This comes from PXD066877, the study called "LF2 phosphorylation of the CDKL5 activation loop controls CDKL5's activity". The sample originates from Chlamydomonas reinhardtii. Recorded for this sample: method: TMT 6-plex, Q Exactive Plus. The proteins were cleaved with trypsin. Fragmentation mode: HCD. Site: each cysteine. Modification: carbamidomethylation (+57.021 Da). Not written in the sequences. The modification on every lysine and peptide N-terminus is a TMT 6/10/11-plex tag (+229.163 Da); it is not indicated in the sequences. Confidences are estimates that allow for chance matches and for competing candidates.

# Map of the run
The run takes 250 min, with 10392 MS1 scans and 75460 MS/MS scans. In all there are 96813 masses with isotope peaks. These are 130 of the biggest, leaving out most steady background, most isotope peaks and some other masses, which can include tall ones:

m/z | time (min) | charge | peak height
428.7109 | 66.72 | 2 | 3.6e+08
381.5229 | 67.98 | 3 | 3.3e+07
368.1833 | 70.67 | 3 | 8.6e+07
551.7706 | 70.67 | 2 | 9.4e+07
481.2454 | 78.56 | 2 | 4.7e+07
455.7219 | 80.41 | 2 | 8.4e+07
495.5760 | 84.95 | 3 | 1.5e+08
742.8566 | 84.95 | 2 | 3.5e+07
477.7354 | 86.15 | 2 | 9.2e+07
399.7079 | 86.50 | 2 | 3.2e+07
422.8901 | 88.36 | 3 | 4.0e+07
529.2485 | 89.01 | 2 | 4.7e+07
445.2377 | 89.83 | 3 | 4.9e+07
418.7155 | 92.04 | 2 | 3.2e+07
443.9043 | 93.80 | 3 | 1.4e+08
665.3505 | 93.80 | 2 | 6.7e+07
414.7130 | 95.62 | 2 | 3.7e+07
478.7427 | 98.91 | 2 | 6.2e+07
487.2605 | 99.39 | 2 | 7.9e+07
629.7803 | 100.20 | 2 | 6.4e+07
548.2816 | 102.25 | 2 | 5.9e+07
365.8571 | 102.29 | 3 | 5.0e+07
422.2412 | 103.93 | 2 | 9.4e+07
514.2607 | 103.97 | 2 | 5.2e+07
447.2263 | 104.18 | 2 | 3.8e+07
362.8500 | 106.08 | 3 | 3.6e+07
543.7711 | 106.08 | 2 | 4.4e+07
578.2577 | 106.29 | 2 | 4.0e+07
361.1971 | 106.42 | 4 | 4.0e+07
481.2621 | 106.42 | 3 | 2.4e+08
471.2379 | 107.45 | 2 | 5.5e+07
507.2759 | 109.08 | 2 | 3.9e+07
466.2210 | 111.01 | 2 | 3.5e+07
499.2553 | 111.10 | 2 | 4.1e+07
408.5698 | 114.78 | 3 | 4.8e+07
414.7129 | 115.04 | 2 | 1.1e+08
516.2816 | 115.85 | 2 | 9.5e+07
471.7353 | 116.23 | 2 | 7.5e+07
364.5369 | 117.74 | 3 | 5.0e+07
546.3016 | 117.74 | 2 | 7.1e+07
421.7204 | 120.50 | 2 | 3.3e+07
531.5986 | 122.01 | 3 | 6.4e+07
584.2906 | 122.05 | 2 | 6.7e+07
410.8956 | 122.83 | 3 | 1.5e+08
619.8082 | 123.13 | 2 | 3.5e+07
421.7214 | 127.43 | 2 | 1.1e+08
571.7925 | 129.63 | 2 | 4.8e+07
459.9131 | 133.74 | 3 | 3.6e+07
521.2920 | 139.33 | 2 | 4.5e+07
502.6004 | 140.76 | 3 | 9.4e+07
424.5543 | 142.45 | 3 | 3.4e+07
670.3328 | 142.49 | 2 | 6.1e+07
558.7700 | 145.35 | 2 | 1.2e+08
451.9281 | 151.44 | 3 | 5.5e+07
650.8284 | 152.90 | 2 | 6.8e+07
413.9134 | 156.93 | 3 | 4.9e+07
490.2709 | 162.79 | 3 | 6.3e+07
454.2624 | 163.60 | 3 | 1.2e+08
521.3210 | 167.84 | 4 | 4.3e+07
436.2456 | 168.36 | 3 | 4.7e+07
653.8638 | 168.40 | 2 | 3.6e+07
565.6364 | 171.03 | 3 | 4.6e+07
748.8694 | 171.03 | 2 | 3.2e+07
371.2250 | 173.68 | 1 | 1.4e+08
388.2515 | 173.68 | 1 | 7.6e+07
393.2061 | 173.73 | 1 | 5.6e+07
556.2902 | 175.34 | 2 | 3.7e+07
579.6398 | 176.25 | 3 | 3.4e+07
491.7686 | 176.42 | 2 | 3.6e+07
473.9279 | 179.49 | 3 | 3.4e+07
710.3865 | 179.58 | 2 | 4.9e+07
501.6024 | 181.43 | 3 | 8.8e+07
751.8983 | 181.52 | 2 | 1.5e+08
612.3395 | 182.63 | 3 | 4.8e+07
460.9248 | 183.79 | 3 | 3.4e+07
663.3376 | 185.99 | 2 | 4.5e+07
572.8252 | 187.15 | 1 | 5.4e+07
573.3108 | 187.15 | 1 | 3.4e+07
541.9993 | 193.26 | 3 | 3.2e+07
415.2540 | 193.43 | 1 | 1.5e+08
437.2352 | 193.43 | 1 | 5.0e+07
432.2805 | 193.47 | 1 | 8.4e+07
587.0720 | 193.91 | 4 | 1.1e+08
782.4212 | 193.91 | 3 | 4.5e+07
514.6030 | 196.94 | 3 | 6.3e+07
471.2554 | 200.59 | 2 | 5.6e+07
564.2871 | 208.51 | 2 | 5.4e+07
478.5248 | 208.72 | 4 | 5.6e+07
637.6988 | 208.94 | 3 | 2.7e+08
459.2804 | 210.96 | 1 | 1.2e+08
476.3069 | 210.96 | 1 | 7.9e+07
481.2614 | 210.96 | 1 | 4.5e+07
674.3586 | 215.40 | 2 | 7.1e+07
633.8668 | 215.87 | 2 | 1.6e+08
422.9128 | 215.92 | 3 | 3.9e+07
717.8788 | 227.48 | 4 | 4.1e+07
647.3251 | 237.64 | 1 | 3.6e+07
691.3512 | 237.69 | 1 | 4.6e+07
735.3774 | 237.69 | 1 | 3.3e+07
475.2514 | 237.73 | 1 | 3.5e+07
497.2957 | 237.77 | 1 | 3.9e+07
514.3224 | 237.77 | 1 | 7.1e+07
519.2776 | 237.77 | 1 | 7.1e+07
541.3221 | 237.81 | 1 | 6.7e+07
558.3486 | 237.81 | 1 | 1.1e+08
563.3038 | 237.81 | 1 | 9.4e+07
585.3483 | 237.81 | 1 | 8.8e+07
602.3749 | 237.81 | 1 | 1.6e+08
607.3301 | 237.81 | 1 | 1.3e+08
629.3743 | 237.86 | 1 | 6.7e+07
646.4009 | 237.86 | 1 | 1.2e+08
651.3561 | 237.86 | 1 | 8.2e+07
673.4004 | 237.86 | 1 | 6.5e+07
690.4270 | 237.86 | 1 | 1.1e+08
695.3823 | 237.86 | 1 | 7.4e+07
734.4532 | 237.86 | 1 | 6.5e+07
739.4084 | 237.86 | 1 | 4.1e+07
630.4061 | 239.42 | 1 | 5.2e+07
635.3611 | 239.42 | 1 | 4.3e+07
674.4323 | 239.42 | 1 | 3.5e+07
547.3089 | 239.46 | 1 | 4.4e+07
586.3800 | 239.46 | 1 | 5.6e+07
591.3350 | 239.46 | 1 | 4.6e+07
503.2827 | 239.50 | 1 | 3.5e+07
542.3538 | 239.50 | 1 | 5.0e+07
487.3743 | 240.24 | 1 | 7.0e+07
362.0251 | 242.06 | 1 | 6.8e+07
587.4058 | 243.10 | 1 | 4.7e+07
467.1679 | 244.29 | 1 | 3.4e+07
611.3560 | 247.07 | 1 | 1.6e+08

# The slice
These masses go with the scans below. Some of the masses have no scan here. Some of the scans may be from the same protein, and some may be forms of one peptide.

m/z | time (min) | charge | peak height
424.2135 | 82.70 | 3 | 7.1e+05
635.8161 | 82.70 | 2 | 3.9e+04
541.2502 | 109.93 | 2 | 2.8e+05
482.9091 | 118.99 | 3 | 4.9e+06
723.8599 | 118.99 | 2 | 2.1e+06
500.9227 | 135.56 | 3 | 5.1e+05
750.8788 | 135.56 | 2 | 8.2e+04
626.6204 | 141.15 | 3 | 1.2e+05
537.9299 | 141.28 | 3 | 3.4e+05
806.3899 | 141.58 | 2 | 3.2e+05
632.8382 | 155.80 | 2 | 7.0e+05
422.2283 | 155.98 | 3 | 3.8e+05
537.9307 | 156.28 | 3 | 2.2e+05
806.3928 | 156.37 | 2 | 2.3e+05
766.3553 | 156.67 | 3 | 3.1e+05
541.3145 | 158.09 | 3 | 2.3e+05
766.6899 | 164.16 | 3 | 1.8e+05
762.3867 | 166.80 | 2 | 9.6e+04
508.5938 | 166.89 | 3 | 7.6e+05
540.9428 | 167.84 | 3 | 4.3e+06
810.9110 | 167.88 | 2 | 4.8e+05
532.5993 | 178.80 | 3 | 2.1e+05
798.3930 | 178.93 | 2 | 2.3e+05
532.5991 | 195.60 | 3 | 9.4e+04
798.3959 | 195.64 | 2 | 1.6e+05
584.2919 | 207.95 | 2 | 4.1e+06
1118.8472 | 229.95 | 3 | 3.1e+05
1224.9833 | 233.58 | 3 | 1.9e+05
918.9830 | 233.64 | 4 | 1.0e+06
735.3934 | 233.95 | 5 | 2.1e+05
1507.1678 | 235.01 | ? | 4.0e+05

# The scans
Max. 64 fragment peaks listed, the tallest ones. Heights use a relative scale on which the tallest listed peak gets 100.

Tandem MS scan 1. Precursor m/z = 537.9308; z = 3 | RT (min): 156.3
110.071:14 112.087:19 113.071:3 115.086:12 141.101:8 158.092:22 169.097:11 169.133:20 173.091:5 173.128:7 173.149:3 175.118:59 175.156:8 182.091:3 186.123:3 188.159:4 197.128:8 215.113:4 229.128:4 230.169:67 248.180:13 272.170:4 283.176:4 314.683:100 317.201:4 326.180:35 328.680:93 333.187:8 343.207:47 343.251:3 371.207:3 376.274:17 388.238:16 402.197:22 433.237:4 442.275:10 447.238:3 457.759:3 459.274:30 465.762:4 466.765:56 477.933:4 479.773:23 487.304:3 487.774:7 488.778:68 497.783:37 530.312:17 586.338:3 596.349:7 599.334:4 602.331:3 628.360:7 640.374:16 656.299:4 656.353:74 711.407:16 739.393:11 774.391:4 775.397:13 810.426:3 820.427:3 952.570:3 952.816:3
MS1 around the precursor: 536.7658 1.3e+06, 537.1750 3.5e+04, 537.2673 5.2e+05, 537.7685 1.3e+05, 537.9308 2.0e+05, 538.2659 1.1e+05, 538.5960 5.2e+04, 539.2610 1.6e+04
Best hit: SAAAS[Phospho]GM[Oxidation]ATPVPAR
Reliability: 0.99
Fragment annotation: y1 at 175.12, y3 at 343.21, y4 at 442.28, y6 at 640.37, y7 at 711.41, b1 at 317.20, b2 at 388.24, b3 at 459.27, b4 at 530.31, y1-17 at 158.09, y2-17 at 229.13, y3-17 at 326.18, b5-98 at 599.33, b6-98 at 656.35, imm. R-17 at 112.09, whole tag at 230.17

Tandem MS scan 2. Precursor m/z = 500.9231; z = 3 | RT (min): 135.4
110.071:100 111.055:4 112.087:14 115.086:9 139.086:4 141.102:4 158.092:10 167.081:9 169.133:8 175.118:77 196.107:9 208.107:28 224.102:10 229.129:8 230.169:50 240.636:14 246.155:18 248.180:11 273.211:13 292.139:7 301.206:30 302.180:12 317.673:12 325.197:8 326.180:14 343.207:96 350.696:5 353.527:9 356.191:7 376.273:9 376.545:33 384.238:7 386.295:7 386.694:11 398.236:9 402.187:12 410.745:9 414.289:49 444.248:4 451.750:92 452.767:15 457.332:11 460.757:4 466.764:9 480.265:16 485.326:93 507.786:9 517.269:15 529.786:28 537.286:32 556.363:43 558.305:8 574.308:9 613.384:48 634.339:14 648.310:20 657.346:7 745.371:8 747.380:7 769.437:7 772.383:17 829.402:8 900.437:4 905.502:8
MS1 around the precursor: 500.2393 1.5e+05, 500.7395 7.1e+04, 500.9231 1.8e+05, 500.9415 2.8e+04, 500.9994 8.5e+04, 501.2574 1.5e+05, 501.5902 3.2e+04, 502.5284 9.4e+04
Best hit: ALAAGSS[Phospho]PGHPAR
Reliability: 0.90
Alternatives: ALAAGS[Phospho]SPGHPAR 0.05
The site of the modification is ambiguous.
Fragment annotation (top candidate): y1 at 175.12, y2 at 246.16, y3 at 343.21, y4 at 480.27, y4^2 at 240.64, y5 at 537.29, y6 at 634.34, y6^2 at 317.67, b1 at 301.21, b2 at 414.29, b3 at 485.33, b4 at 556.36, b5 at 613.38, y1-17 at 158.09, y2-17 at 229.13, y3-18 at 325.20, y3-17 at 326.18, b7-98 at 769.44, a1 at 273.21, a2 at 386.30, a3 at 457.33, internal PGH at 292.14, imm. H at 110.07, imm. R-17 at 112.09, whole tag at 230.17

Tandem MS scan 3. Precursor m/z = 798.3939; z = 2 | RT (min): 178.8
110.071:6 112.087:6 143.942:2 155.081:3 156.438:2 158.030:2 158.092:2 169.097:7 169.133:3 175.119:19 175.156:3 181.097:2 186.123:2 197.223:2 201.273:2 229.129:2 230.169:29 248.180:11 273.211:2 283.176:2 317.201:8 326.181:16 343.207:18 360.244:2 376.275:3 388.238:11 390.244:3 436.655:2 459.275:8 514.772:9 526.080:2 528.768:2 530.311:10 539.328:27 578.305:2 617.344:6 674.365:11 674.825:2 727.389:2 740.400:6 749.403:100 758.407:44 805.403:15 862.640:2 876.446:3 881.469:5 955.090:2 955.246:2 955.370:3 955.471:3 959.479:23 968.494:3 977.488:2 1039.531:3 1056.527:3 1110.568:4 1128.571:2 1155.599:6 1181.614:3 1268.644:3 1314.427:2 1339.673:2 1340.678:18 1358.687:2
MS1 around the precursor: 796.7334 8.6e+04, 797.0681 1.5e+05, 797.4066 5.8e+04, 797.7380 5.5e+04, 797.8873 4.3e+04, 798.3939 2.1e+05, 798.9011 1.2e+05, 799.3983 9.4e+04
Compared with scan 1, this peptide measures about 16.00 Da lighter. Recurring here: that scan's b1, b2, b3, b4, y1 and y3.
Best hit: SAAASGMAT[Phospho]PVPAR
Reliability: 0.99
Fragment annotation: y1 at 175.12, y3 at 343.21, y5 at 539.33, b1 at 317.20, b2 at 388.24, b3 at 459.28, b4 at 530.31, b5 at 617.34, b6 at 674.37, b7 at 805.40, b8 at 876.45, y1-17 at 158.09, y2-17 at 229.13, y3-17 at 326.18, y9-98 at 881.47, y10-98 at 968.49, y11-98 at 1039.53, y12-98 at 1110.57, y13-98 at 1181.61, b9-98 at 959.48, b10-98 at 1056.53, b11-98 at 1155.60, a2 at 360.24, prec-98^2 at 749.40, internal PA at 169.10, imm. R-17 at 112.09, whole tag at 230.17

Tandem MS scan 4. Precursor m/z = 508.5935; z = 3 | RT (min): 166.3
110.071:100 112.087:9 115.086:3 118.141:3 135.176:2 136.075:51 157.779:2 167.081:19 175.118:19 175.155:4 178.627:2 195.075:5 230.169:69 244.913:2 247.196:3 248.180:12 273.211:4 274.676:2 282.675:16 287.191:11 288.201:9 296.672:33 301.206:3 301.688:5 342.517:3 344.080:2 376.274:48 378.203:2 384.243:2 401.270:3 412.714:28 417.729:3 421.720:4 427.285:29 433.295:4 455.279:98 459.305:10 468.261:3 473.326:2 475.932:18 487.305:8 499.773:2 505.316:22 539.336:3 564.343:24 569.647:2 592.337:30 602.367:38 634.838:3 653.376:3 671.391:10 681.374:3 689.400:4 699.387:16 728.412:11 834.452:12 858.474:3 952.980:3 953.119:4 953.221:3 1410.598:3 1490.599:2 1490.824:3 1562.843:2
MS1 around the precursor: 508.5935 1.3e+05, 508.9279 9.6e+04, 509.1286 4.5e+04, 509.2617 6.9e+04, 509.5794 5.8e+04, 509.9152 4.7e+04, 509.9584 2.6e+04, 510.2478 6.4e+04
Best hit: GPAHYS[Phospho]PEK
Reliability: 0.99
Fragment annotation: y1 at 376.27, y2 at 505.32, y3 at 602.37, y3^2 at 301.69, b1 at 287.19, b2 at 384.24, b3 at 455.28, b4 at 592.34, b4^2 at 296.67, b5^2 at 378.20, y2-18 at 487.31, y4-98 at 671.39, y5-98 at 834.45, y5-98^2 at 417.73, b6-98^2 at 412.71, a3 at 427.29, a4 at 564.34, prec-98^3 at 475.93, imm. H at 110.07, imm. Y at 136.08, whole tag at 230.17

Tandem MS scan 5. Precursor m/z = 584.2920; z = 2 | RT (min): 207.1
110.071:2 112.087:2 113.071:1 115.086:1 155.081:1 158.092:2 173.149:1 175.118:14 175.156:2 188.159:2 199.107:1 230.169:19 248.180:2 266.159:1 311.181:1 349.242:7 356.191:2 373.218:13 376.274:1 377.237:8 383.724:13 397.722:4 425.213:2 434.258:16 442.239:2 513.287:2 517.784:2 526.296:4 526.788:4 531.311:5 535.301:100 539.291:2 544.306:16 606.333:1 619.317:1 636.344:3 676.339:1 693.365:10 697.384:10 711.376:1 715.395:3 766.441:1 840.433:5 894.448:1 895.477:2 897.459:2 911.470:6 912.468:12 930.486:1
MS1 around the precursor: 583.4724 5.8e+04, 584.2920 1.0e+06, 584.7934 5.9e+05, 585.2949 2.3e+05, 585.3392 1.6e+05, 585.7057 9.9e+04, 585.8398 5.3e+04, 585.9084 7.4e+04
Best hit: FGPPS[Phospho]PTR
Reliability: 0.90
Fragment annotation: y1 at 175.12, y3 at 373.22, b1 at 377.24, b2 at 434.26, b3 at 531.31, y1-17 at 158.09, y3-17 at 356.19, y4-98 at 442.24, y5-98 at 539.29, y6-98 at 636.34, y7-98 at 693.37, b5-98 at 697.38, b7-98 at 895.48, a1 at 349.24, prec-98^2 at 535.30, internal GP at 155.08, internal PT at 199.11, imm. R-17 at 112.09, whole tag at 230.17

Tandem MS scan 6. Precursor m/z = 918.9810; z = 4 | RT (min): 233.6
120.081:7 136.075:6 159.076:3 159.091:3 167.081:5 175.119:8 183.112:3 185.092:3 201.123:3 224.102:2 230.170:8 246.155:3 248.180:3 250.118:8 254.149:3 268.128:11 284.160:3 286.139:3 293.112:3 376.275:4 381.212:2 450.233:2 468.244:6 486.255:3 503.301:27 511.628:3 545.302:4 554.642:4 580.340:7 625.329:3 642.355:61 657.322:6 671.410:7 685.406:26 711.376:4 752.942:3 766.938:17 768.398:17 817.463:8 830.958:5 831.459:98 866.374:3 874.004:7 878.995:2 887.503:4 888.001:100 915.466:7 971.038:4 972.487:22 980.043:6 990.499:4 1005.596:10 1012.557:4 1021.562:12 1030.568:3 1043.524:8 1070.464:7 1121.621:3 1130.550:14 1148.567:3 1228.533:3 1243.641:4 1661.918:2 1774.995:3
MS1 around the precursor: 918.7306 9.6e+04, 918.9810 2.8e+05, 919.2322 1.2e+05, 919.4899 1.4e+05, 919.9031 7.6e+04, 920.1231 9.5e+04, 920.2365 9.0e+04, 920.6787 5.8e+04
Best hit: ESTTKPGPIYELPSTLSAISAGFGS[Phospho]PPTTAR at M+1
Reliability: 0.99
Fragment annotation: y1 at 175.12, y2 at 246.16, y5 at 545.30, y6 at 642.36, y8 at 866.37, y10 at 1070.46, y12 at 1228.53, b5 at 1005.60, b5^2 at 503.30, b7^2 at 580.34, b9^2 at 685.41, b10^2 at 766.94, b11 at 1661.92, b11^2 at 831.46, b12 at 1775.00, b12^2 at 888.00, b14^2 at 980.04, b15^2 at 1030.57, y6-17 at 625.33, y7-98 at 711.38, y8-98 at 768.40, y9-98 at 915.47, y10-98 at 972.49, y11-98 at 1043.52, y12-98 at 1130.55, y13-98 at 1243.64, b12-18^2 at 879.00, b14-18^2 at 971.04, b15-18^2 at 1021.56, b17-18^2 at 1121.62, internal SA at 159.08, internal PS-18 at 167.08, internal LS-18 at 183.11, internal PS at 185.09, internal LS at 201.12, internal PST-18 at 268.13, internal PST at 286.14, internal YE at 293.11, internal PPTTA at 468.24, internal PSTLS at 486.26, internal PGPIYE at 657.32, imm. F at 120.08, imm. Y at 136.08, whole tag at 230.17

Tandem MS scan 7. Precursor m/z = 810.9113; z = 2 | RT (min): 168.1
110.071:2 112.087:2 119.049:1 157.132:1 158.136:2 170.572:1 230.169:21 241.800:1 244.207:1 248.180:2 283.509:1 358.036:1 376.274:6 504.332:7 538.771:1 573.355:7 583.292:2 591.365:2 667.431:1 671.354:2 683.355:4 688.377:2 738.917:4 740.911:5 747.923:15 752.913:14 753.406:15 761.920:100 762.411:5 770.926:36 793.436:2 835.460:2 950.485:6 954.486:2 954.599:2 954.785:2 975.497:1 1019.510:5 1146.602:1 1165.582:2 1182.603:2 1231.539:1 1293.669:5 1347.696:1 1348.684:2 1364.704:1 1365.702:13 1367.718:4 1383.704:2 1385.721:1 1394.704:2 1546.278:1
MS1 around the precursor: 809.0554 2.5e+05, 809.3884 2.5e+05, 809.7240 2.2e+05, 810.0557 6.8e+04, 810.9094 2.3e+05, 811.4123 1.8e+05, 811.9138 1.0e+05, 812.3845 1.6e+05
Best hit: FGTSGRDS[Phospho]GAK
Reliability: 0.99
Fragment annotation: y1 at 376.27, y3 at 504.33, b6 at 835.46, b7 at 950.49, y4-98 at 573.36, y5-98 at 688.38, y10-98 at 1146.60, b8-98 at 1019.51, b9-98^2 at 538.77, prec-98^2 at 761.92, imm. R-17 at 112.09, whole tag at 230.17

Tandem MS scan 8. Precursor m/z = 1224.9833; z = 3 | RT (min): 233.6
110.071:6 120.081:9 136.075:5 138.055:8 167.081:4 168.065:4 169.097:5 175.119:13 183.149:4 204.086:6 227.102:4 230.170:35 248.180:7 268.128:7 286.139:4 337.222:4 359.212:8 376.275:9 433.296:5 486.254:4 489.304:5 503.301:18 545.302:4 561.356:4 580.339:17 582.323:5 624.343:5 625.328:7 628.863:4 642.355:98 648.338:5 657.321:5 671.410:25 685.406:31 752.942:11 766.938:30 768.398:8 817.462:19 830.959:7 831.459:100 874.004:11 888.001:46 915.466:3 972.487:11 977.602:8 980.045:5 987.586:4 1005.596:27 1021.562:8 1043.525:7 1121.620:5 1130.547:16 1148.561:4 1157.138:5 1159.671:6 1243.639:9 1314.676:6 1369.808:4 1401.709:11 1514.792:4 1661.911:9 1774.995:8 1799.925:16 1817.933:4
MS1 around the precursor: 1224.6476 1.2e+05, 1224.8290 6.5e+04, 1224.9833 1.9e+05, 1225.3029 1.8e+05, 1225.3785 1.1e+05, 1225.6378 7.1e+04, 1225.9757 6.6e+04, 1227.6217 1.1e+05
Best hit: ESTTKPGPIYELPSTLSAISAGFGS[Phospho]PPTTAR at M+1
Reliability: 0.90
Fragment annotation: y1 at 175.12, y5 at 545.30, y6 at 642.36, b1 at 359.21, b4 at 648.34, b5 at 1005.60, b5^2 at 503.30, b7 at 1159.67, b7^2 at 580.34, b8^2 at 628.86, b9 at 1369.81, b9^2 at 685.41, b10^2 at 766.94, b11 at 1661.91, b11^2 at 831.46, b12 at 1775.00, b12^2 at 888.00, b14^2 at 980.05, y6-18 at 624.34, y6-17 at 625.33, y8-98 at 768.40, y9-98 at 915.47, y10-98 at 972.49, y11-98 at 1043.53, y12-98 at 1130.55, y13-98 at 1243.64, y14-98 at 1314.68, y15-98 at 1401.71, y16-98 at 1514.79, y19-98 at 1799.93, b5-18 at 987.59, b15-18^2 at 1021.56, b17-18^2 at 1121.62, b18-18^2 at 1157.14, a5 at 977.60, internal PST-18 at 268.13, internal PST at 286.14, internal PSTLS at 486.25, internal PGPIYE at 657.32, imm. F at 120.08, imm. Y at 136.08, whole tag at 230.17

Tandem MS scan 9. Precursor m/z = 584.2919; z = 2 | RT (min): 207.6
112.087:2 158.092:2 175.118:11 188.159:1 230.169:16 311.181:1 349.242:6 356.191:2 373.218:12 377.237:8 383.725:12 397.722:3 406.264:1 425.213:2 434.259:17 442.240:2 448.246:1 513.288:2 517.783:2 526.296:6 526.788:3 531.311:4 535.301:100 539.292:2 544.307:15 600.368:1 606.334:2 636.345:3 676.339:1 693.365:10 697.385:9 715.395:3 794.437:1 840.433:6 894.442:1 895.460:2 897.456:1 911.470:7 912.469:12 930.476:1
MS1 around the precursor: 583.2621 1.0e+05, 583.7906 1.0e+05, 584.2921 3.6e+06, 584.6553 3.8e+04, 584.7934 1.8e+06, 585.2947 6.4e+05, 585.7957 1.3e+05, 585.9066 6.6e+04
Same precursor as scan 5. The peaks in common include scan 5's b1, b2, b3, y1 and y3.
Best hit: FGPPS[Phospho]PTR
Reliability: 0.90
Fragment annotation: y1 at 175.12, y3 at 373.22, b1 at 377.24, b2 at 434.26, b3 at 531.31, y1-17 at 158.09, y3-17 at 356.19, y4-98 at 442.24, y5-98 at 539.29, y6-98 at 636.35, y7-98 at 693.37, b5-98 at 697.39, b6-98 at 794.44, a1 at 349.24, a2 at 406.26, prec-98^2 at 535.30, imm. R-17 at 112.09, whole tag at 230.17

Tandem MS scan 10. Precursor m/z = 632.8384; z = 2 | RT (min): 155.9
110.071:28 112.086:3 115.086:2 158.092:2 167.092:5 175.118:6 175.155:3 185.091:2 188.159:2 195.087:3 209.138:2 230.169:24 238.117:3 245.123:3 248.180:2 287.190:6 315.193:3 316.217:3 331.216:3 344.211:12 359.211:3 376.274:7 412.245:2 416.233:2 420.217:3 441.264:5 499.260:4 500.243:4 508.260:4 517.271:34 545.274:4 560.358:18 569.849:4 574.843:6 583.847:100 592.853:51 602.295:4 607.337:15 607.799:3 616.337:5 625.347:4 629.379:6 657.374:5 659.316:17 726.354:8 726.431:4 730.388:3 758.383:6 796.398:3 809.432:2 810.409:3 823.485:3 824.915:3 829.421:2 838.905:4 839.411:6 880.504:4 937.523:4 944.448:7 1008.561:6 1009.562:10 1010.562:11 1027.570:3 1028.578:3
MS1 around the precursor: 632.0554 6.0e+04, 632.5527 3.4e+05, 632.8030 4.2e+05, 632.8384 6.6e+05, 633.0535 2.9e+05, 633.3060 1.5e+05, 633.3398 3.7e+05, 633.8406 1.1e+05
Best hit: GGPPS[Phospho]PSK
Reliability: 0.98
Fragment annotation: y1 at 376.27, y3 at 560.36, b1 at 287.19, b2 at 344.21, b3 at 441.26, y4-98 at 629.38, y4-98^2 at 315.19, y5-98 at 726.43, y6-98 at 823.49, y6-98^2 at 412.25, y7-98 at 880.50, b5-98 at 607.34, a2 at 316.22, prec-98^2 at 583.85, whole tag at 230.17

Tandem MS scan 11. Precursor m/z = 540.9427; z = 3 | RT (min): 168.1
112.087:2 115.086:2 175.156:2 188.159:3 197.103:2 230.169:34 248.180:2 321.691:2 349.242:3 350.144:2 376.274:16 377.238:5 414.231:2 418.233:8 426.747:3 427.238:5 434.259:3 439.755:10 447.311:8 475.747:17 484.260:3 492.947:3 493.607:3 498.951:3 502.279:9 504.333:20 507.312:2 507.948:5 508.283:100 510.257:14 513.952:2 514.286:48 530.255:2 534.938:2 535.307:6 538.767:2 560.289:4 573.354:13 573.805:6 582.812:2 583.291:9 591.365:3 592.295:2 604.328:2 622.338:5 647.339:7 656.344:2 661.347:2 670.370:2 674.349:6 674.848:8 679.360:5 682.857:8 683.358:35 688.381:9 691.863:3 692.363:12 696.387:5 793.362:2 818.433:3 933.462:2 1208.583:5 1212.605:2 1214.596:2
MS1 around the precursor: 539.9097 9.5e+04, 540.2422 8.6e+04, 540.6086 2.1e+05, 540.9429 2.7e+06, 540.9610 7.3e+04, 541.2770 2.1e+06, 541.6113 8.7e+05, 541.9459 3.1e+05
Best hit: FGTSGRDS[Phospho]GAK
Reliability: 0.99
Fragment annotation: y1 at 376.27, y2 at 447.31, y3 at 504.33, b1 at 377.24, b2 at 434.26, b3 at 535.31, b4 at 622.34, b5 at 679.36, b6^2 at 418.23, b7^2 at 475.75, y4-98 at 573.35, y5-98 at 688.38, y10-98^2 at 573.81, b4-18 at 604.33, b5-18 at 661.35, b6-17 at 818.43, b7-17 at 933.46, b8-98^2 at 510.26, b9-98^2 at 538.77, a1 at 349.24, a3 at 507.31, prec-98^3 at 508.28, prec-18^3 at 534.94, imm. R-17 at 112.09, whole tag at 230.17

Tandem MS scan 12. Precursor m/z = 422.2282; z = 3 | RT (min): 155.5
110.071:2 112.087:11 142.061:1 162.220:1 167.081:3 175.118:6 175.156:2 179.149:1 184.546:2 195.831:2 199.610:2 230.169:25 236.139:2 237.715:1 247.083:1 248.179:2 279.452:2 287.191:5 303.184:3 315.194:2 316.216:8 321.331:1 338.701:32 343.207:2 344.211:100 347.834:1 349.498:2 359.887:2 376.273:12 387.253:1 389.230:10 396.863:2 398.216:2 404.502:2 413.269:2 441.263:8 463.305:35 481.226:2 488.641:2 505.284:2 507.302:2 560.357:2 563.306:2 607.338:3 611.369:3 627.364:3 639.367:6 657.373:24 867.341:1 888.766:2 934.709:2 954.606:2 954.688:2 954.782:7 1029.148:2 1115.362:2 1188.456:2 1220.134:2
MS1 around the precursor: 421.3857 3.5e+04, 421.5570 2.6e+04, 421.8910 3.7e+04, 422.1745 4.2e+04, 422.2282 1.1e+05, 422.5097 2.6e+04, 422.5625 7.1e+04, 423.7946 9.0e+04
Same neutral mass as scan 10, in a different charge state and at about the same time. Shared peaks include scan 10's b1, b2, b3, y1 and y3.
Best hit: GGPPS[Phospho]PSK
Reliability: 0.99
Fragment annotation: y1 at 376.27, y2 at 463.31, y3 at 560.36, b1 at 287.19, b2 at 344.21, b3 at 441.26, y4-98^2 at 315.19, y7-17^2 at 481.23, b5-98 at 607.34, a2 at 316.22, a3 at 413.27, whole tag at 230.17

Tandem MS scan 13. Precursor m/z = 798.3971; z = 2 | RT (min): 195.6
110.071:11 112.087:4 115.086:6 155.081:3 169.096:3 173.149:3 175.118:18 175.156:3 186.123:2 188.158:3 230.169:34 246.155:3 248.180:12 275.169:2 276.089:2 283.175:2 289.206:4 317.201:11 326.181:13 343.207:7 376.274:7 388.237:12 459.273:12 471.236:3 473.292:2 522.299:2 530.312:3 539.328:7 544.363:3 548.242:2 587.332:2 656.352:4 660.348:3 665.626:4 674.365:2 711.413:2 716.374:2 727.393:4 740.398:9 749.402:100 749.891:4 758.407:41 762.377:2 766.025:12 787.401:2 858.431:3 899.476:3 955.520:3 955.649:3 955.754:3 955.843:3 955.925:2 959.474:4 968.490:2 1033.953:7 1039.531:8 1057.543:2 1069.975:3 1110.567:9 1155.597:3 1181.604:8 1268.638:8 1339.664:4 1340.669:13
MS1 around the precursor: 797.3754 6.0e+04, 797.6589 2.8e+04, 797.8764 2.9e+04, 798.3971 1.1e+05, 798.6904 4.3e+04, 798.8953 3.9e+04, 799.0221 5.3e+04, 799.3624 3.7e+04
Same precursor as scan 3, but 17 min later. A modification may sit on another residue here, which would move the fragments between the two sites. Shared peaks include scan 3's b1, b2, b3, b4, y1, y3 and y5.
Best hit: SAAAS[Phospho]GMATPVPAR
Reliability: 0.99
Fragment annotation: y1 at 175.12, y2 at 246.16, y3 at 343.21, y5 at 539.33, y7 at 711.41, y9 at 899.48, b1 at 317.20, b2 at 388.24, b3 at 459.27, b4 at 530.31, y3-17 at 326.18, y5-17 at 522.30, y10-98 at 968.49, y11-98 at 1039.53, y12-98 at 1110.57, y13-98 at 1181.60, b6-98 at 656.35, b7-98 at 787.40, b8-98 at 858.43, b9-98 at 959.47, b11-98 at 1155.60, a1 at 289.21, prec-98^2 at 749.40, internal PA at 169.10, imm. R-17 at 112.09, whole tag at 230.17

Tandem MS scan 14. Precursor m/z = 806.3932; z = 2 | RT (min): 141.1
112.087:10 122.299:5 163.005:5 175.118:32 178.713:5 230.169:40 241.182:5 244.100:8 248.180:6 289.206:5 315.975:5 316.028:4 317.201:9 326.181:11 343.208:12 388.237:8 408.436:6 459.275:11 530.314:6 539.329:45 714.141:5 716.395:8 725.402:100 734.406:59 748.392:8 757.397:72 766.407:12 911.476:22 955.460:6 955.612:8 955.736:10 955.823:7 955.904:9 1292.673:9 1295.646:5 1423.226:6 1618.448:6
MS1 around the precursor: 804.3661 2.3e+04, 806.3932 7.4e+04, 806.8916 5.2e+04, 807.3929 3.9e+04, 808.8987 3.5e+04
The same neutral mass as scan 1, in a different charge state, but 15 min earlier. The peaks in common include scan 1's b1, b2, b3, b4, y1 and y3.
Best hit: SAAAS[Phospho]GM[Oxidation]ATPVPAR
Reliability: 0.55
Alternatives: SAAASGM[Oxidation]AT[Phospho]PVPAR 0.40
The site of the modification is ambiguous.
Fragment annotation (top candidate): y1 at 175.12, y3 at 343.21, y5 at 539.33, b1 at 317.20, b2 at 388.24, b3 at 459.28, b4 at 530.31, y3-17 at 326.18, a1 at 289.21, prec-98^2 at 757.40, imm. R-17 at 112.09, whole tag at 230.17

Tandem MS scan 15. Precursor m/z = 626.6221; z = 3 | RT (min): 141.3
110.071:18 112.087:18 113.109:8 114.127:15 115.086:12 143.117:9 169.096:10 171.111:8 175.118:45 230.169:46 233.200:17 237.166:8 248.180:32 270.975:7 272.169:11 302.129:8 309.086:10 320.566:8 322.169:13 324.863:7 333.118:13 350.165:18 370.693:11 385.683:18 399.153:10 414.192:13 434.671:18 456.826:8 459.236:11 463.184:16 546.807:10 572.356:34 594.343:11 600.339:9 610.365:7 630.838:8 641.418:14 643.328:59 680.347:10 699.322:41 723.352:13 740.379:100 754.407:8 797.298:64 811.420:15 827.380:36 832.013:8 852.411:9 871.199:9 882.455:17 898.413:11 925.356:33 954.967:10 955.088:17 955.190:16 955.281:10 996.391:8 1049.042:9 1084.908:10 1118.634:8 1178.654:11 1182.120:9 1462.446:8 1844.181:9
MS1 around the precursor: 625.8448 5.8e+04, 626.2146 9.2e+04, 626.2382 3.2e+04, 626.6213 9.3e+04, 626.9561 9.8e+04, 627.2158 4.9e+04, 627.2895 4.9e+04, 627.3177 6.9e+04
Best hit: TVAS[Phospho]LTAGS[Phospho]HFGGGAR
Reliability: 0.25
Alternatives: T[Phospho]VASLTAGS[Phospho]HFGGGAR 0.05
The site of the modification is ambiguous.
Fragment annotation (top candidate): y1 at 175.12, y8^2 at 434.67, y9 at 925.36, y9^2 at 463.18, y10 at 996.39, b6 at 882.46, y8-98^2 at 385.68, y9-98 at 827.38, y9-98^2 at 414.19, y10-98 at 898.41, imm. H at 110.07, imm. R-17 at 112.09, whole tag at 230.17

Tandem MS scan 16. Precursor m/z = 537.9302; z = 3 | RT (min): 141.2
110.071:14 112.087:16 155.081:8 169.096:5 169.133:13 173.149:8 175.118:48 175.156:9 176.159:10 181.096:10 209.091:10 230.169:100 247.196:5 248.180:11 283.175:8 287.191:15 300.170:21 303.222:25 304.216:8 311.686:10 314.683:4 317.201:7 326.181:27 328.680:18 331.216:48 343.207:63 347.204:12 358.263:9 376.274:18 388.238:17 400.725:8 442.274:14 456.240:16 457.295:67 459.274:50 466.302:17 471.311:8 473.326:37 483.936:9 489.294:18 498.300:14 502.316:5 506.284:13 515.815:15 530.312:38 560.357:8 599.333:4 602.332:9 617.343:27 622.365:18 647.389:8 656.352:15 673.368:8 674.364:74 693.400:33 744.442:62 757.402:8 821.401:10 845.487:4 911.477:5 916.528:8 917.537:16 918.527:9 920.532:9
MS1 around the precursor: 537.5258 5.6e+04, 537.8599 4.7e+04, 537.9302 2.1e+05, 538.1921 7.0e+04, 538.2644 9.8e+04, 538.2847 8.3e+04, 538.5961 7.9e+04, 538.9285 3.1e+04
The same precursor as scan 1, but 15 min earlier. A modification may sit on another residue here, which would move the fragments between the two sites. Recurring here: that scan's b1, b2, b3, b4, y1, y3 and y4.
Best hit: SAAASGM[Oxidation]AT[Phospho]PVPAR
Reliability: 0.99
Fragment annotation: y1 at 175.12, y3 at 343.21, y4 at 442.27, b1 at 317.20, b2 at 388.24, b3 at 459.27, b4 at 530.31, b5 at 617.34, b6 at 674.36, b7 at 821.40, y3-17 at 326.18, y6-98 at 622.37, y6-98^2 at 311.69, y7-98 at 693.40, y7-98^2 at 347.20, b5-18 at 599.33, b6-18 at 656.35, b7-64 at 757.40, a4 at 502.32, imm. R-17 at 112.09, whole tag at 230.17

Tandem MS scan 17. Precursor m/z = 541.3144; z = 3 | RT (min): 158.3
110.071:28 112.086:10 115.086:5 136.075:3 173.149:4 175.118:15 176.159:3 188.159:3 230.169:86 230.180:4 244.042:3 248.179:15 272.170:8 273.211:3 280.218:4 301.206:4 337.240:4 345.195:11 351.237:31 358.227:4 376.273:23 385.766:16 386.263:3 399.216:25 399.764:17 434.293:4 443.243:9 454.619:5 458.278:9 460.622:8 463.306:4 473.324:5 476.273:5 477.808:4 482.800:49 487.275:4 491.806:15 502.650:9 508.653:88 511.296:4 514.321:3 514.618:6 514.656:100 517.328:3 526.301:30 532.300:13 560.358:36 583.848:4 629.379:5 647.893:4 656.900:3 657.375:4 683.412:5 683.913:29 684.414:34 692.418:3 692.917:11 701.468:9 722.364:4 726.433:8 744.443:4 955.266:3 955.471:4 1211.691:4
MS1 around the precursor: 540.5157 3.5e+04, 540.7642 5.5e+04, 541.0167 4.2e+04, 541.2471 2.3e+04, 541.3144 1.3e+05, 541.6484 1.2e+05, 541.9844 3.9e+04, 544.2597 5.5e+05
Relative to scan 12, the neutral mass is about 357.26 Da heavier. Shared peaks include scan 12's y1, y2 and y3. Moved by the same mass: scan 12's b2 to 701.47 (b3 here).
Best hit: KGGPPS[Phospho]PSK
Reliability: 0.99
Fragment annotation: y1 at 376.27, y2 at 463.31, y3 at 560.36, b3 at 701.47, b3^2 at 351.24, b4^2 at 399.76, y3-17^2 at 272.17, y4-98 at 629.38, y5-98 at 726.43, b6-98^2 at 482.80, prec-98^3 at 508.65, whole tag at 230.17

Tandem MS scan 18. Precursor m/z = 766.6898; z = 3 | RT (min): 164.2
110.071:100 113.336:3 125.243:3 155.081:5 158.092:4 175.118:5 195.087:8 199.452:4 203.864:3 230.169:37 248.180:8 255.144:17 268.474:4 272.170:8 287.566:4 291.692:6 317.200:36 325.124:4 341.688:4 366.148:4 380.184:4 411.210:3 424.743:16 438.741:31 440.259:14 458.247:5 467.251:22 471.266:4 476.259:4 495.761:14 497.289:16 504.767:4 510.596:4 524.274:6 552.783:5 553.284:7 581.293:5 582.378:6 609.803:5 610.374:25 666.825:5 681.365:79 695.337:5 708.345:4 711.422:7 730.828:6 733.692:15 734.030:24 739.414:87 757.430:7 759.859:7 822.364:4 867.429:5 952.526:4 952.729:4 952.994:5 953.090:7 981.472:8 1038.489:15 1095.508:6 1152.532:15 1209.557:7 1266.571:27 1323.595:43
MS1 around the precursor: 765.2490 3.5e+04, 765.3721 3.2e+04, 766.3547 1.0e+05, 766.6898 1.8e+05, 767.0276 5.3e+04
Best hit: SPT[Phospho]LEHGGGGGGGGGEPGSPAPR at M+1
Reliability: 0.85
Alternatives: S[Phospho]PTLEHGGGGGGGGGEPGSPAPR at M+1 0.10
The site of the modification is ambiguous.
Fragment annotation (top candidate): y1 at 175.12, y2 at 272.17, y4 at 440.26, y7 at 681.37, y9 at 867.43, y11 at 981.47, y12 at 1038.49, y13 at 1095.51, y14 at 1152.53, y15 at 1209.56, y16 at 1266.57, y17 at 1323.60, y18^2 at 730.83, b1 at 317.20, b4 at 708.35, y1-17 at 158.09, y2-17 at 255.14, b3-98 at 497.29, b4-98 at 610.37, b5-98 at 739.41, b6-98^2 at 438.74, b7-98^2 at 467.25, b8-98^2 at 495.76, b9-98^2 at 524.27, b10-98^2 at 552.78, b11-98^2 at 581.29, b12-98^2 at 609.80, b14-98^2 at 666.83, b15-98^2 at 695.34, b16-98^2 at 759.86, prec-98^3 at 733.69, internal PG at 155.08, internal HG at 195.09, imm. H at 110.07, whole tag at 230.17, b10-98^2 iso1 at 553.28, prec-98^3 iso1 at 734.03

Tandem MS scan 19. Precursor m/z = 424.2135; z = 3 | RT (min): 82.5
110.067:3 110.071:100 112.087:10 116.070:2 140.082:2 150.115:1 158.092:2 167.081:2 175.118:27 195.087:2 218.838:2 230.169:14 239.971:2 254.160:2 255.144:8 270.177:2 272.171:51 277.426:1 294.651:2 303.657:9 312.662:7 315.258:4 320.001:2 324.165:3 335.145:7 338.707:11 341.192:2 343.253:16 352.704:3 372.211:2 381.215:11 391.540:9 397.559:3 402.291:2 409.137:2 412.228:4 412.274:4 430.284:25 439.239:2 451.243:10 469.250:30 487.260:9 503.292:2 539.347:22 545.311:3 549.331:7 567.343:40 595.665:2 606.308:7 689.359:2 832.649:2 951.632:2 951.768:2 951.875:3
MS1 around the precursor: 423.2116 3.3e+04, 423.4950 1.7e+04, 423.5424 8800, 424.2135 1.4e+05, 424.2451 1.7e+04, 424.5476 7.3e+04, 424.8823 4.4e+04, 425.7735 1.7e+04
Best hit: LSHHGAS[Phospho]PR
Reliability: 0.99
Fragment annotation: y1 at 175.12, y2 at 272.17, b1 at 343.25, b2 at 430.28, b3 at 567.34, b4^2 at 352.70, b5^2 at 381.22, y1-17 at 158.09, y2-18 at 254.16, y2-17 at 255.14, y3-98 at 341.19, y4-98 at 412.23, y5-98 at 469.25, y6-98 at 606.31, y6-98^2 at 303.66, b2-18 at 412.27, b3-18 at 549.33, b5-18^2 at 372.21, b7-98^2 at 451.24, a1 at 315.26, a2 at 402.29, a3 at 539.35, internal HG at 195.09, imm. H at 110.07, imm. R-17 at 112.09, whole tag at 230.17

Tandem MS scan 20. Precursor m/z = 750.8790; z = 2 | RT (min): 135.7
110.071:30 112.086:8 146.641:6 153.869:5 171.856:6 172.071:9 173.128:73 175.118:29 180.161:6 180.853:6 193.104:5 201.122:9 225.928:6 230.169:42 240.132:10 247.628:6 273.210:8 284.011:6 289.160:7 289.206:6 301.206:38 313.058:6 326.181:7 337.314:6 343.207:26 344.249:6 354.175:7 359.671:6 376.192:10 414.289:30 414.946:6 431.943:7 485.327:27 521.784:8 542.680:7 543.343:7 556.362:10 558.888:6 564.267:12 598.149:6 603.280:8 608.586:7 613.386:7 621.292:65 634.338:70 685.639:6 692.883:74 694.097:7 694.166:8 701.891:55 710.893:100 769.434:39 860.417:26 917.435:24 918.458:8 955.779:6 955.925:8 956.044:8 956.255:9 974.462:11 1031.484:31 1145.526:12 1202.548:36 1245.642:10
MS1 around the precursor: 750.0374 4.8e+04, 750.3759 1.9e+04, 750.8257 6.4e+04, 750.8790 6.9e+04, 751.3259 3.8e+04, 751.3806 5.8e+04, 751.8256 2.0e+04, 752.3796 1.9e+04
The same neutral mass as scan 2, in a different charge state and at about the same time. Recurring here: scan 2's b1, b2, b3, b4, b5, y1, y3 and y6.
Best hit: ALAAGSS[Phospho]PGHPAR
Reliability: 0.90
Alternatives: ALAAGS[Phospho]SPGHPAR 0.05
The site of the modification is ambiguous.
Fragment annotation (top candidate): y1 at 175.12, y3 at 343.21, y6 at 634.34, b1 at 301.21, b2 at 414.29, b3 at 485.33, b4 at 556.36, b5 at 613.39, y3-17 at 326.18, y10-98 at 918.46, b7-98 at 769.43, a1 at 273.21, prec-98^2 at 701.89, imm. H at 110.07, imm. R-17 at 112.09, whole tag at 230.17

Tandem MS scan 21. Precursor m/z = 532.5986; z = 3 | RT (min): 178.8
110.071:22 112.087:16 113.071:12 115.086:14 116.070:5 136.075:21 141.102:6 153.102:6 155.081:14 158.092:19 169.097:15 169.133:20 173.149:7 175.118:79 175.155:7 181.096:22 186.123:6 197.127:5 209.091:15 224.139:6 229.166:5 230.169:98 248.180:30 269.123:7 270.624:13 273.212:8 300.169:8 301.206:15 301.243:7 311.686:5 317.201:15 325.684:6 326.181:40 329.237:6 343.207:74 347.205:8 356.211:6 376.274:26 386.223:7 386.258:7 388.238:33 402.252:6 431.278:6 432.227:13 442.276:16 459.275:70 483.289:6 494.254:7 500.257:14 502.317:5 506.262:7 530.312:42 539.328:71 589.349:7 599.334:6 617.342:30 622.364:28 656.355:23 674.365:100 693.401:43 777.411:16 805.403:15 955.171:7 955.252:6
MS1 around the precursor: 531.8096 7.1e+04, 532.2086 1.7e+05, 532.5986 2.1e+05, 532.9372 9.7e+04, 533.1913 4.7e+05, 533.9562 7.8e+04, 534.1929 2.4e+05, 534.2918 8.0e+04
Same neutral mass as scan 3, at another charge and at about the same time. The peaks in common include that scan's b3, b4, b5, b6, b7, y1, y3 and y5.
Best hit: SAAASGMAT[Phospho]PVPAR
Reliability: 0.99
Fragment annotation: y1 at 175.12, y3 at 343.21, y4 at 442.28, y5 at 539.33, b1 at 317.20, b2 at 388.24, b3 at 459.28, b4 at 530.31, b5 at 617.34, b6 at 674.37, b7 at 805.40, y1-17 at 158.09, y3-17 at 326.18, y6-98 at 622.36, y6-98^2 at 311.69, y7-98 at 693.40, y7-98^2 at 347.21, b5-18 at 599.33, b6-18 at 656.36, a3 at 431.28, a4 at 502.32, a5 at 589.35, a7 at 777.41, internal PA-28 at 141.10, internal PA at 169.10, internal PV-28 at 169.13, internal PV at 197.13, imm. R-17 at 112.09, whole tag at 230.17

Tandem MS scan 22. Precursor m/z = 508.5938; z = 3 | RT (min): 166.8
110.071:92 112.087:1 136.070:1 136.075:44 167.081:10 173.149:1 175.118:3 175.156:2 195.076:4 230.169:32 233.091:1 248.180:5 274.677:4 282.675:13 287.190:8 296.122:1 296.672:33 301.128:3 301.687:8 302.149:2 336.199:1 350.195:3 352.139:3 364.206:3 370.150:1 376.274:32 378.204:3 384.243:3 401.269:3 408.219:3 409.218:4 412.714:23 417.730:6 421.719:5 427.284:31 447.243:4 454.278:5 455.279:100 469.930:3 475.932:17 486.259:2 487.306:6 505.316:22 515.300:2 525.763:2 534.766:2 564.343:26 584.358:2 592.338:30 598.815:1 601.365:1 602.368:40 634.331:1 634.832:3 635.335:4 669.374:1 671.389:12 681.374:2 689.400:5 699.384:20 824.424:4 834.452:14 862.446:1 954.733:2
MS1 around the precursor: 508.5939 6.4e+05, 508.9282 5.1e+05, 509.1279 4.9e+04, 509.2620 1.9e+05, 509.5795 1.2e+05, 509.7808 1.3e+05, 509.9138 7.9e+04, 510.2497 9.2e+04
The same precursor as scan 4. Recurring here: that scan's b3, b4, b4^2, b5^2, y1, y2, y3 and y3^2.
Best hit: GPAHYS[Phospho]PEK
Reliability: 0.99
Fragment annotation: y1 at 376.27, y2 at 505.32, y3 at 602.37, y3^2 at 301.69, b1 at 287.19, b2 at 384.24, b3 at 455.28, b4 at 592.34, b4^2 at 296.67, b5^2 at 378.20, y2-18 at 487.31, y3-18 at 584.36, y4-98 at 671.39, y4-98^2 at 336.20, y5-98 at 834.45, y5-98^2 at 417.73, y6-98^2 at 486.26, b6-98 at 824.42, b6-98^2 at 412.71, b8-98^2 at 525.76, a3 at 427.28, a4 at 564.34, prec-98^3 at 475.93, internal HY at 301.13, imm. H at 110.07, imm. Y at 136.08, whole tag at 230.17

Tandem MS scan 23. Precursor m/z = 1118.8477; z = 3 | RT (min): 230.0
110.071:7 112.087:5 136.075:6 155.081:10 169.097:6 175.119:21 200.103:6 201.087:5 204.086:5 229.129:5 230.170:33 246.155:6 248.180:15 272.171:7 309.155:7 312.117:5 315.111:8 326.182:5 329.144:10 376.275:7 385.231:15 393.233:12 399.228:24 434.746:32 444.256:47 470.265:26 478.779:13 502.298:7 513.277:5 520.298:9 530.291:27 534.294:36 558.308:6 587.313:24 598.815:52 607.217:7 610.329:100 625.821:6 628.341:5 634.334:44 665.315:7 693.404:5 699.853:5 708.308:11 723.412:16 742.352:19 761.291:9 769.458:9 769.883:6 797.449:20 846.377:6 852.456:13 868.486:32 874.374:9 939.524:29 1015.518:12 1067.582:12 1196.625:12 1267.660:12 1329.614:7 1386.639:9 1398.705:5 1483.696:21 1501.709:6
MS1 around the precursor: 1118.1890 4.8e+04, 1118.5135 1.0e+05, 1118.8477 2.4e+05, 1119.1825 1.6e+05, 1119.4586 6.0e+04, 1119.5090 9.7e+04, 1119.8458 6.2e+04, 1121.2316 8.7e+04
Best hit: YHGPLAAQEAMGTESPGPGCYELPS[Phospho]PTAR at M+1
Reliability: 0.99
Fragment annotation: y1 at 175.12, y2 at 246.16, y4 at 444.26, y6 at 708.31, b1 at 393.23, b2 at 530.29, b3 at 587.31, b5 at 797.45, b5^2 at 399.23, b6 at 868.49, b6^2 at 434.75, b7 at 939.52, b7^2 at 470.27, b8 at 1067.58, b8^2 at 534.29, b9 at 1196.63, b9^2 at 598.82, b10 at 1267.66, b10^2 at 634.33, b11 at 1398.71, b11^2 at 699.85, y2-17 at 229.13, y5-98 at 513.28, y6-98 at 610.33, y7-98 at 723.41, y8-98 at 852.46, y9-98 at 1015.52, y12-98 at 1329.61, y12-98^2 at 665.32, y13-98 at 1386.64, y14-98 at 1483.70, y14-98^2 at 742.35, b10-17^2 at 625.82, b13-18^2 at 769.88, a2 at 502.30, a5 at 769.46, internal GP at 155.08, internal AQ at 200.10, internal EA at 201.09, internal PGPG at 309.16, internal PGC at 315.11, internal AQE at 329.14, internal PGCYE at 607.22, imm. H at 110.07, imm. R-17 at 112.09, imm. Y at 136.08, whole tag at 230.17

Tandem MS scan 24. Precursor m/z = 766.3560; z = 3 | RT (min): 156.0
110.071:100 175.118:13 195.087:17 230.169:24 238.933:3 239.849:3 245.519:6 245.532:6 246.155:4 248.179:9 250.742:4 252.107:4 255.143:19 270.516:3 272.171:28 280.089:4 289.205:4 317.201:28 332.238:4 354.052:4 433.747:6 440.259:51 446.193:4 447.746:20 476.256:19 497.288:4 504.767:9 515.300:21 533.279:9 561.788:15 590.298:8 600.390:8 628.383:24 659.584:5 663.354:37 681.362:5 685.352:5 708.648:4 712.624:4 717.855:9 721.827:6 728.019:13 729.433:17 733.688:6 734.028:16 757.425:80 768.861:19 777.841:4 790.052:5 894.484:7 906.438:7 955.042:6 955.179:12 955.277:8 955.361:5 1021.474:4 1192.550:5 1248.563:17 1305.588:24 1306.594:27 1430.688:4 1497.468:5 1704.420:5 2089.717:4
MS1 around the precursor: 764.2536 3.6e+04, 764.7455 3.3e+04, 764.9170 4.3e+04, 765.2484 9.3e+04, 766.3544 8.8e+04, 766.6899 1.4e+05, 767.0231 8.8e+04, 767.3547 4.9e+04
Best hit: SPTLEHGGGGGGGGGEPGS[Phospho]PAPR
Reliability: 0.99
Fragment annotation: y1 at 175.12, y2 at 272.17, y4 at 440.26, b1 at 317.20, b3 at 515.30, b4 at 628.38, b5 at 757.43, b6 at 894.48, b6^2 at 447.75, b7^2 at 476.26, b8^2 at 504.77, b9^2 at 533.28, b10^2 at 561.79, b11^2 at 590.30, b16^2 at 768.86, y2-17 at 255.14, y7-98 at 663.35, y10-98 at 906.44, y16-98 at 1248.56, y17-98 at 1305.59, y18-98^2 at 721.83, b3-18 at 497.29, a1 at 289.21, a4 at 600.39, a5 at 729.43, prec-98^3 at 733.69, internal HG at 195.09, internal HGG at 252.11, imm. H at 110.07, whole tag at 230.17, prec-98^3 iso1 at 734.03, y17-98 iso1 at 1306.59

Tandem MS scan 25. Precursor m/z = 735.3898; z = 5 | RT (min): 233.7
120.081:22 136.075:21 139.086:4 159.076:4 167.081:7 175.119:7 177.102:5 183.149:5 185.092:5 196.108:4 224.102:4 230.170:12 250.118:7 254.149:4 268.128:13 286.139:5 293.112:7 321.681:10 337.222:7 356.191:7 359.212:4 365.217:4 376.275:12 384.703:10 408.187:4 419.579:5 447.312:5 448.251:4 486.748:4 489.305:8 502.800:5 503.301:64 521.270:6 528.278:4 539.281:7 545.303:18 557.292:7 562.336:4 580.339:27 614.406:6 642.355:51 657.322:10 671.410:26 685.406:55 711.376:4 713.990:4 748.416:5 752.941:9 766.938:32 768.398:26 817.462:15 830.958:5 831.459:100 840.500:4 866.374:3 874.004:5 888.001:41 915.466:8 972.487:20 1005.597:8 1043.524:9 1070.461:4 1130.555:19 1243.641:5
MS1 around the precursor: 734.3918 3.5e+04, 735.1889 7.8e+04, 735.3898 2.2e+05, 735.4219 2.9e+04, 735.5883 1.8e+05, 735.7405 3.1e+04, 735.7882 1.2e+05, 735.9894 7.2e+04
Best hit: ESTTKPGPIYELPSTLSAISAGFGS[Phospho]PPTTAR at M+1
Reliability: 0.99
Fragment annotation: y1 at 175.12, y4 at 448.25, y5 at 545.30, y6 at 642.36, y6^2 at 321.68, y8 at 866.37, y10 at 1070.46, b1 at 359.21, b5 at 1005.60, b5^2 at 503.30, b7^2 at 580.34, b9^2 at 685.41, b10^2 at 766.94, b11^2 at 831.46, b12^2 at 888.00, y5-17 at 528.28, y7-98 at 711.38, y7-98^2 at 356.19, y8-98 at 768.40, y8-98^2 at 384.70, y9-98 at 915.47, y10-98 at 972.49, y10-98^2 at 486.75, y11-98 at 1043.52, y12-98 at 1130.56, y13-98 at 1243.64, internal SA at 159.08, internal PS-18 at 167.08, internal PS at 185.09, internal PST-18 at 268.13, internal PST at 286.14, internal YE at 293.11, internal PGPI at 365.22, internal PSTLSA at 557.29, internal PGPIYE at 657.32, imm. F at 120.08, imm. Y at 136.08, whole tag at 230.17

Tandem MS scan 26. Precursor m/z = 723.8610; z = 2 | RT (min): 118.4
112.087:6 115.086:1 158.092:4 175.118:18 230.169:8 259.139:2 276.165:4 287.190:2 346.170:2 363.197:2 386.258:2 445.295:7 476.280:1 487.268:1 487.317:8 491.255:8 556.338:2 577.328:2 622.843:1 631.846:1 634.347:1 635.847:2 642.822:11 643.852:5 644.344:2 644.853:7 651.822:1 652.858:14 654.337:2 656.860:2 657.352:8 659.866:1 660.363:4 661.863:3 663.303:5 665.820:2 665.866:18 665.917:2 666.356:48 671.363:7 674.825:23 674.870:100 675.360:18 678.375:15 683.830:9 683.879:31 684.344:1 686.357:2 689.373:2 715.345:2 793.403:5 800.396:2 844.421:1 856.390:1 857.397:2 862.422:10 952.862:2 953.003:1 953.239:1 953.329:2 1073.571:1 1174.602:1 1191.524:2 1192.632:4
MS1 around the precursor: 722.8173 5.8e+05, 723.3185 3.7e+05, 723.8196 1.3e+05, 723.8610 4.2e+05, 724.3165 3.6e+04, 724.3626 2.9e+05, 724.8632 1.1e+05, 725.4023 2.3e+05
Best hit: TRS[Phospho]DTTISTR
Reliability: 0.98
Fragment annotation: y1 at 175.12, y2 at 276.17, y3 at 363.20, y4 at 476.28, y5 at 577.33, y6 at 678.38, y7 at 793.40, b2 at 487.32, y1-17 at 158.09, y2-17 at 259.14, y3-17 at 346.17, y6-18 at 660.36, y8-98 at 862.42, b3-98 at 556.34, b4-98 at 671.36, b8-98 at 1073.57, prec-98^2 at 674.87, prec-17^2 at 715.35, imm. R-17 at 112.09, whole tag at 230.17

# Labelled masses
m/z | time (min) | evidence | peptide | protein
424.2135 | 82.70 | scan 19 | LSHHGAS[Phospho]PR | Uncharacterized protein (A0A2K3D5A7)
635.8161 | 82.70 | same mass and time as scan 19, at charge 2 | LSHHGAS[Phospho]PR | Uncharacterized protein (A0A2K3D5A7)
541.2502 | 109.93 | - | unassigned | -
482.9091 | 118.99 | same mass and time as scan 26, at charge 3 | TRS[Phospho]DTTISTR | Uncharacterized protein (A0A2K3D5A7)
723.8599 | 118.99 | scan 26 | TRS[Phospho]DTTISTR | Uncharacterized protein (A0A2K3D5A7)
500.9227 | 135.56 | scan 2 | ALAAGSS[Phospho]PGHPAR (site uncertain) | Cyclic nucleotide-binding domain-containing protein (A0A2K3CVH6)
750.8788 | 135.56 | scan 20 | ALAAGSS[Phospho]PGHPAR (site uncertain) | Cyclic nucleotide-binding domain-containing protein (A0A2K3CVH6)
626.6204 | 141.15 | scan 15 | TVAS[Phospho]LTAGS[Phospho]HFGGGAR (only a guess) | Cyclic nucleotide-binding domain-containing protein (A0A2K3CVH6), if the peptide is right
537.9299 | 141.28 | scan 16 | SAAASGM[Oxidation]AT[Phospho]PVPAR | Cyclic nucleotide-binding domain-containing protein (A0A2K3CVH6)
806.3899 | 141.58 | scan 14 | SAAAS[Phospho]GM[Oxidation]ATPVPAR (site uncertain) | Cyclic nucleotide-binding domain-containing protein (A0A2K3CVH6)
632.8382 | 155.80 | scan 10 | GGPPS[Phospho]PSK | Uncharacterized protein (A0A2K3D5A7)
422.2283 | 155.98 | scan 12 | GGPPS[Phospho]PSK | Uncharacterized protein (A0A2K3D5A7)
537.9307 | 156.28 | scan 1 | SAAAS[Phospho]GM[Oxidation]ATPVPAR | Cyclic nucleotide-binding domain-containing protein (A0A2K3CVH6)
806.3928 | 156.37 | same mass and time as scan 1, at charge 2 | SAAAS[Phospho]GM[Oxidation]ATPVPAR | Cyclic nucleotide-binding domain-containing protein (A0A2K3CVH6)
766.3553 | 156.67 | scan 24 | SPTLEHGGGGGGGGGEPGS[Phospho]PAPR | Cyclic nucleotide-binding domain-containing protein (A0A2K3CVH6)
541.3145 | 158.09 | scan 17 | KGGPPS[Phospho]PSK | Uncharacterized protein (A0A2K3D5A7)
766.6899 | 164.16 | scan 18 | SPT[Phospho]LEHGGGGGGGGGEPGSPAPR at M+1 (site uncertain) | Cyclic nucleotide-binding domain-containing protein (A0A2K3CVH6)
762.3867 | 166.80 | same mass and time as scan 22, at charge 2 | GPAHYS[Phospho]PEK | Uncharacterized protein (A0A2K3D5A7)
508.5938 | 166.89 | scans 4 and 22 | GPAHYS[Phospho]PEK | Uncharacterized protein (A0A2K3D5A7)
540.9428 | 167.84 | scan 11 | FGTSGRDS[Phospho]GAK | Uncharacterized protein (A0A2K3D5A7)
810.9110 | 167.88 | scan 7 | FGTSGRDS[Phospho]GAK | Uncharacterized protein (A0A2K3D5A7)
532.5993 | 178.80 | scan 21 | SAAASGMAT[Phospho]PVPAR | Cyclic nucleotide-binding domain-containing protein (A0A2K3CVH6)
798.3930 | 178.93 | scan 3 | SAAASGMAT[Phospho]PVPAR | Cyclic nucleotide-binding domain-containing protein (A0A2K3CVH6)
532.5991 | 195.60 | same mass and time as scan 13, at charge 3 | SAAAS[Phospho]GMATPVPAR | Cyclic nucleotide-binding domain-containing protein (A0A2K3CVH6)
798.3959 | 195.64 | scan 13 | SAAAS[Phospho]GMATPVPAR | Cyclic nucleotide-binding domain-containing protein (A0A2K3CVH6)
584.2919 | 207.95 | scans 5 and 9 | FGPPS[Phospho]PTR | Uncharacterized protein (A0A2K3D5A7)
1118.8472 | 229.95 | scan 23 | YHGPLAAQEAMGTESPGPGCYELPS[Phospho]PTAR at M+1 | Uncharacterized protein (A0A2K3D5A7)
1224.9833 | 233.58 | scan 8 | ESTTKPGPIYELPSTLSAISAGFGS[Phospho]PPTTAR at M+1 | Uncharacterized protein (A0A2K3D5A7)
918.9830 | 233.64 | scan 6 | ESTTKPGPIYELPSTLSAISAGFGS[Phospho]PPTTAR at M+1 | Uncharacterized protein (A0A2K3D5A7)
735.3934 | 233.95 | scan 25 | ESTTKPGPIYELPSTLSAISAGFGS[Phospho]PPTTAR at M+1 | Uncharacterized protein (A0A2K3D5A7)
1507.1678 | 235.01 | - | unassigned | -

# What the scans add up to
- Scans 1, 2, 3, 13, 14, 16, 18, 20, 21 and 24: 3 peptides of Cyclic nucleotide-binding domain-containing protein (CHLRE_16g674550v5, A0A2K3CVH6). These scans cover residues 18-40 and 1092-1118 of its 1141 residues. Scan 15 may belong here too.
- Scans 4, 5, 6, 7, 8, 9, 10, 11, 12, 17, 19, 22, 23, 25 and 26: 9 peptides of Uncharacterized protein (CHLRE_12g538050v5, A0A2K3D5A7). These scans cover residues 11-19, 113-143, 187-195, 251-259, 301-308, 428-466 and 474-484 of its 542 residues.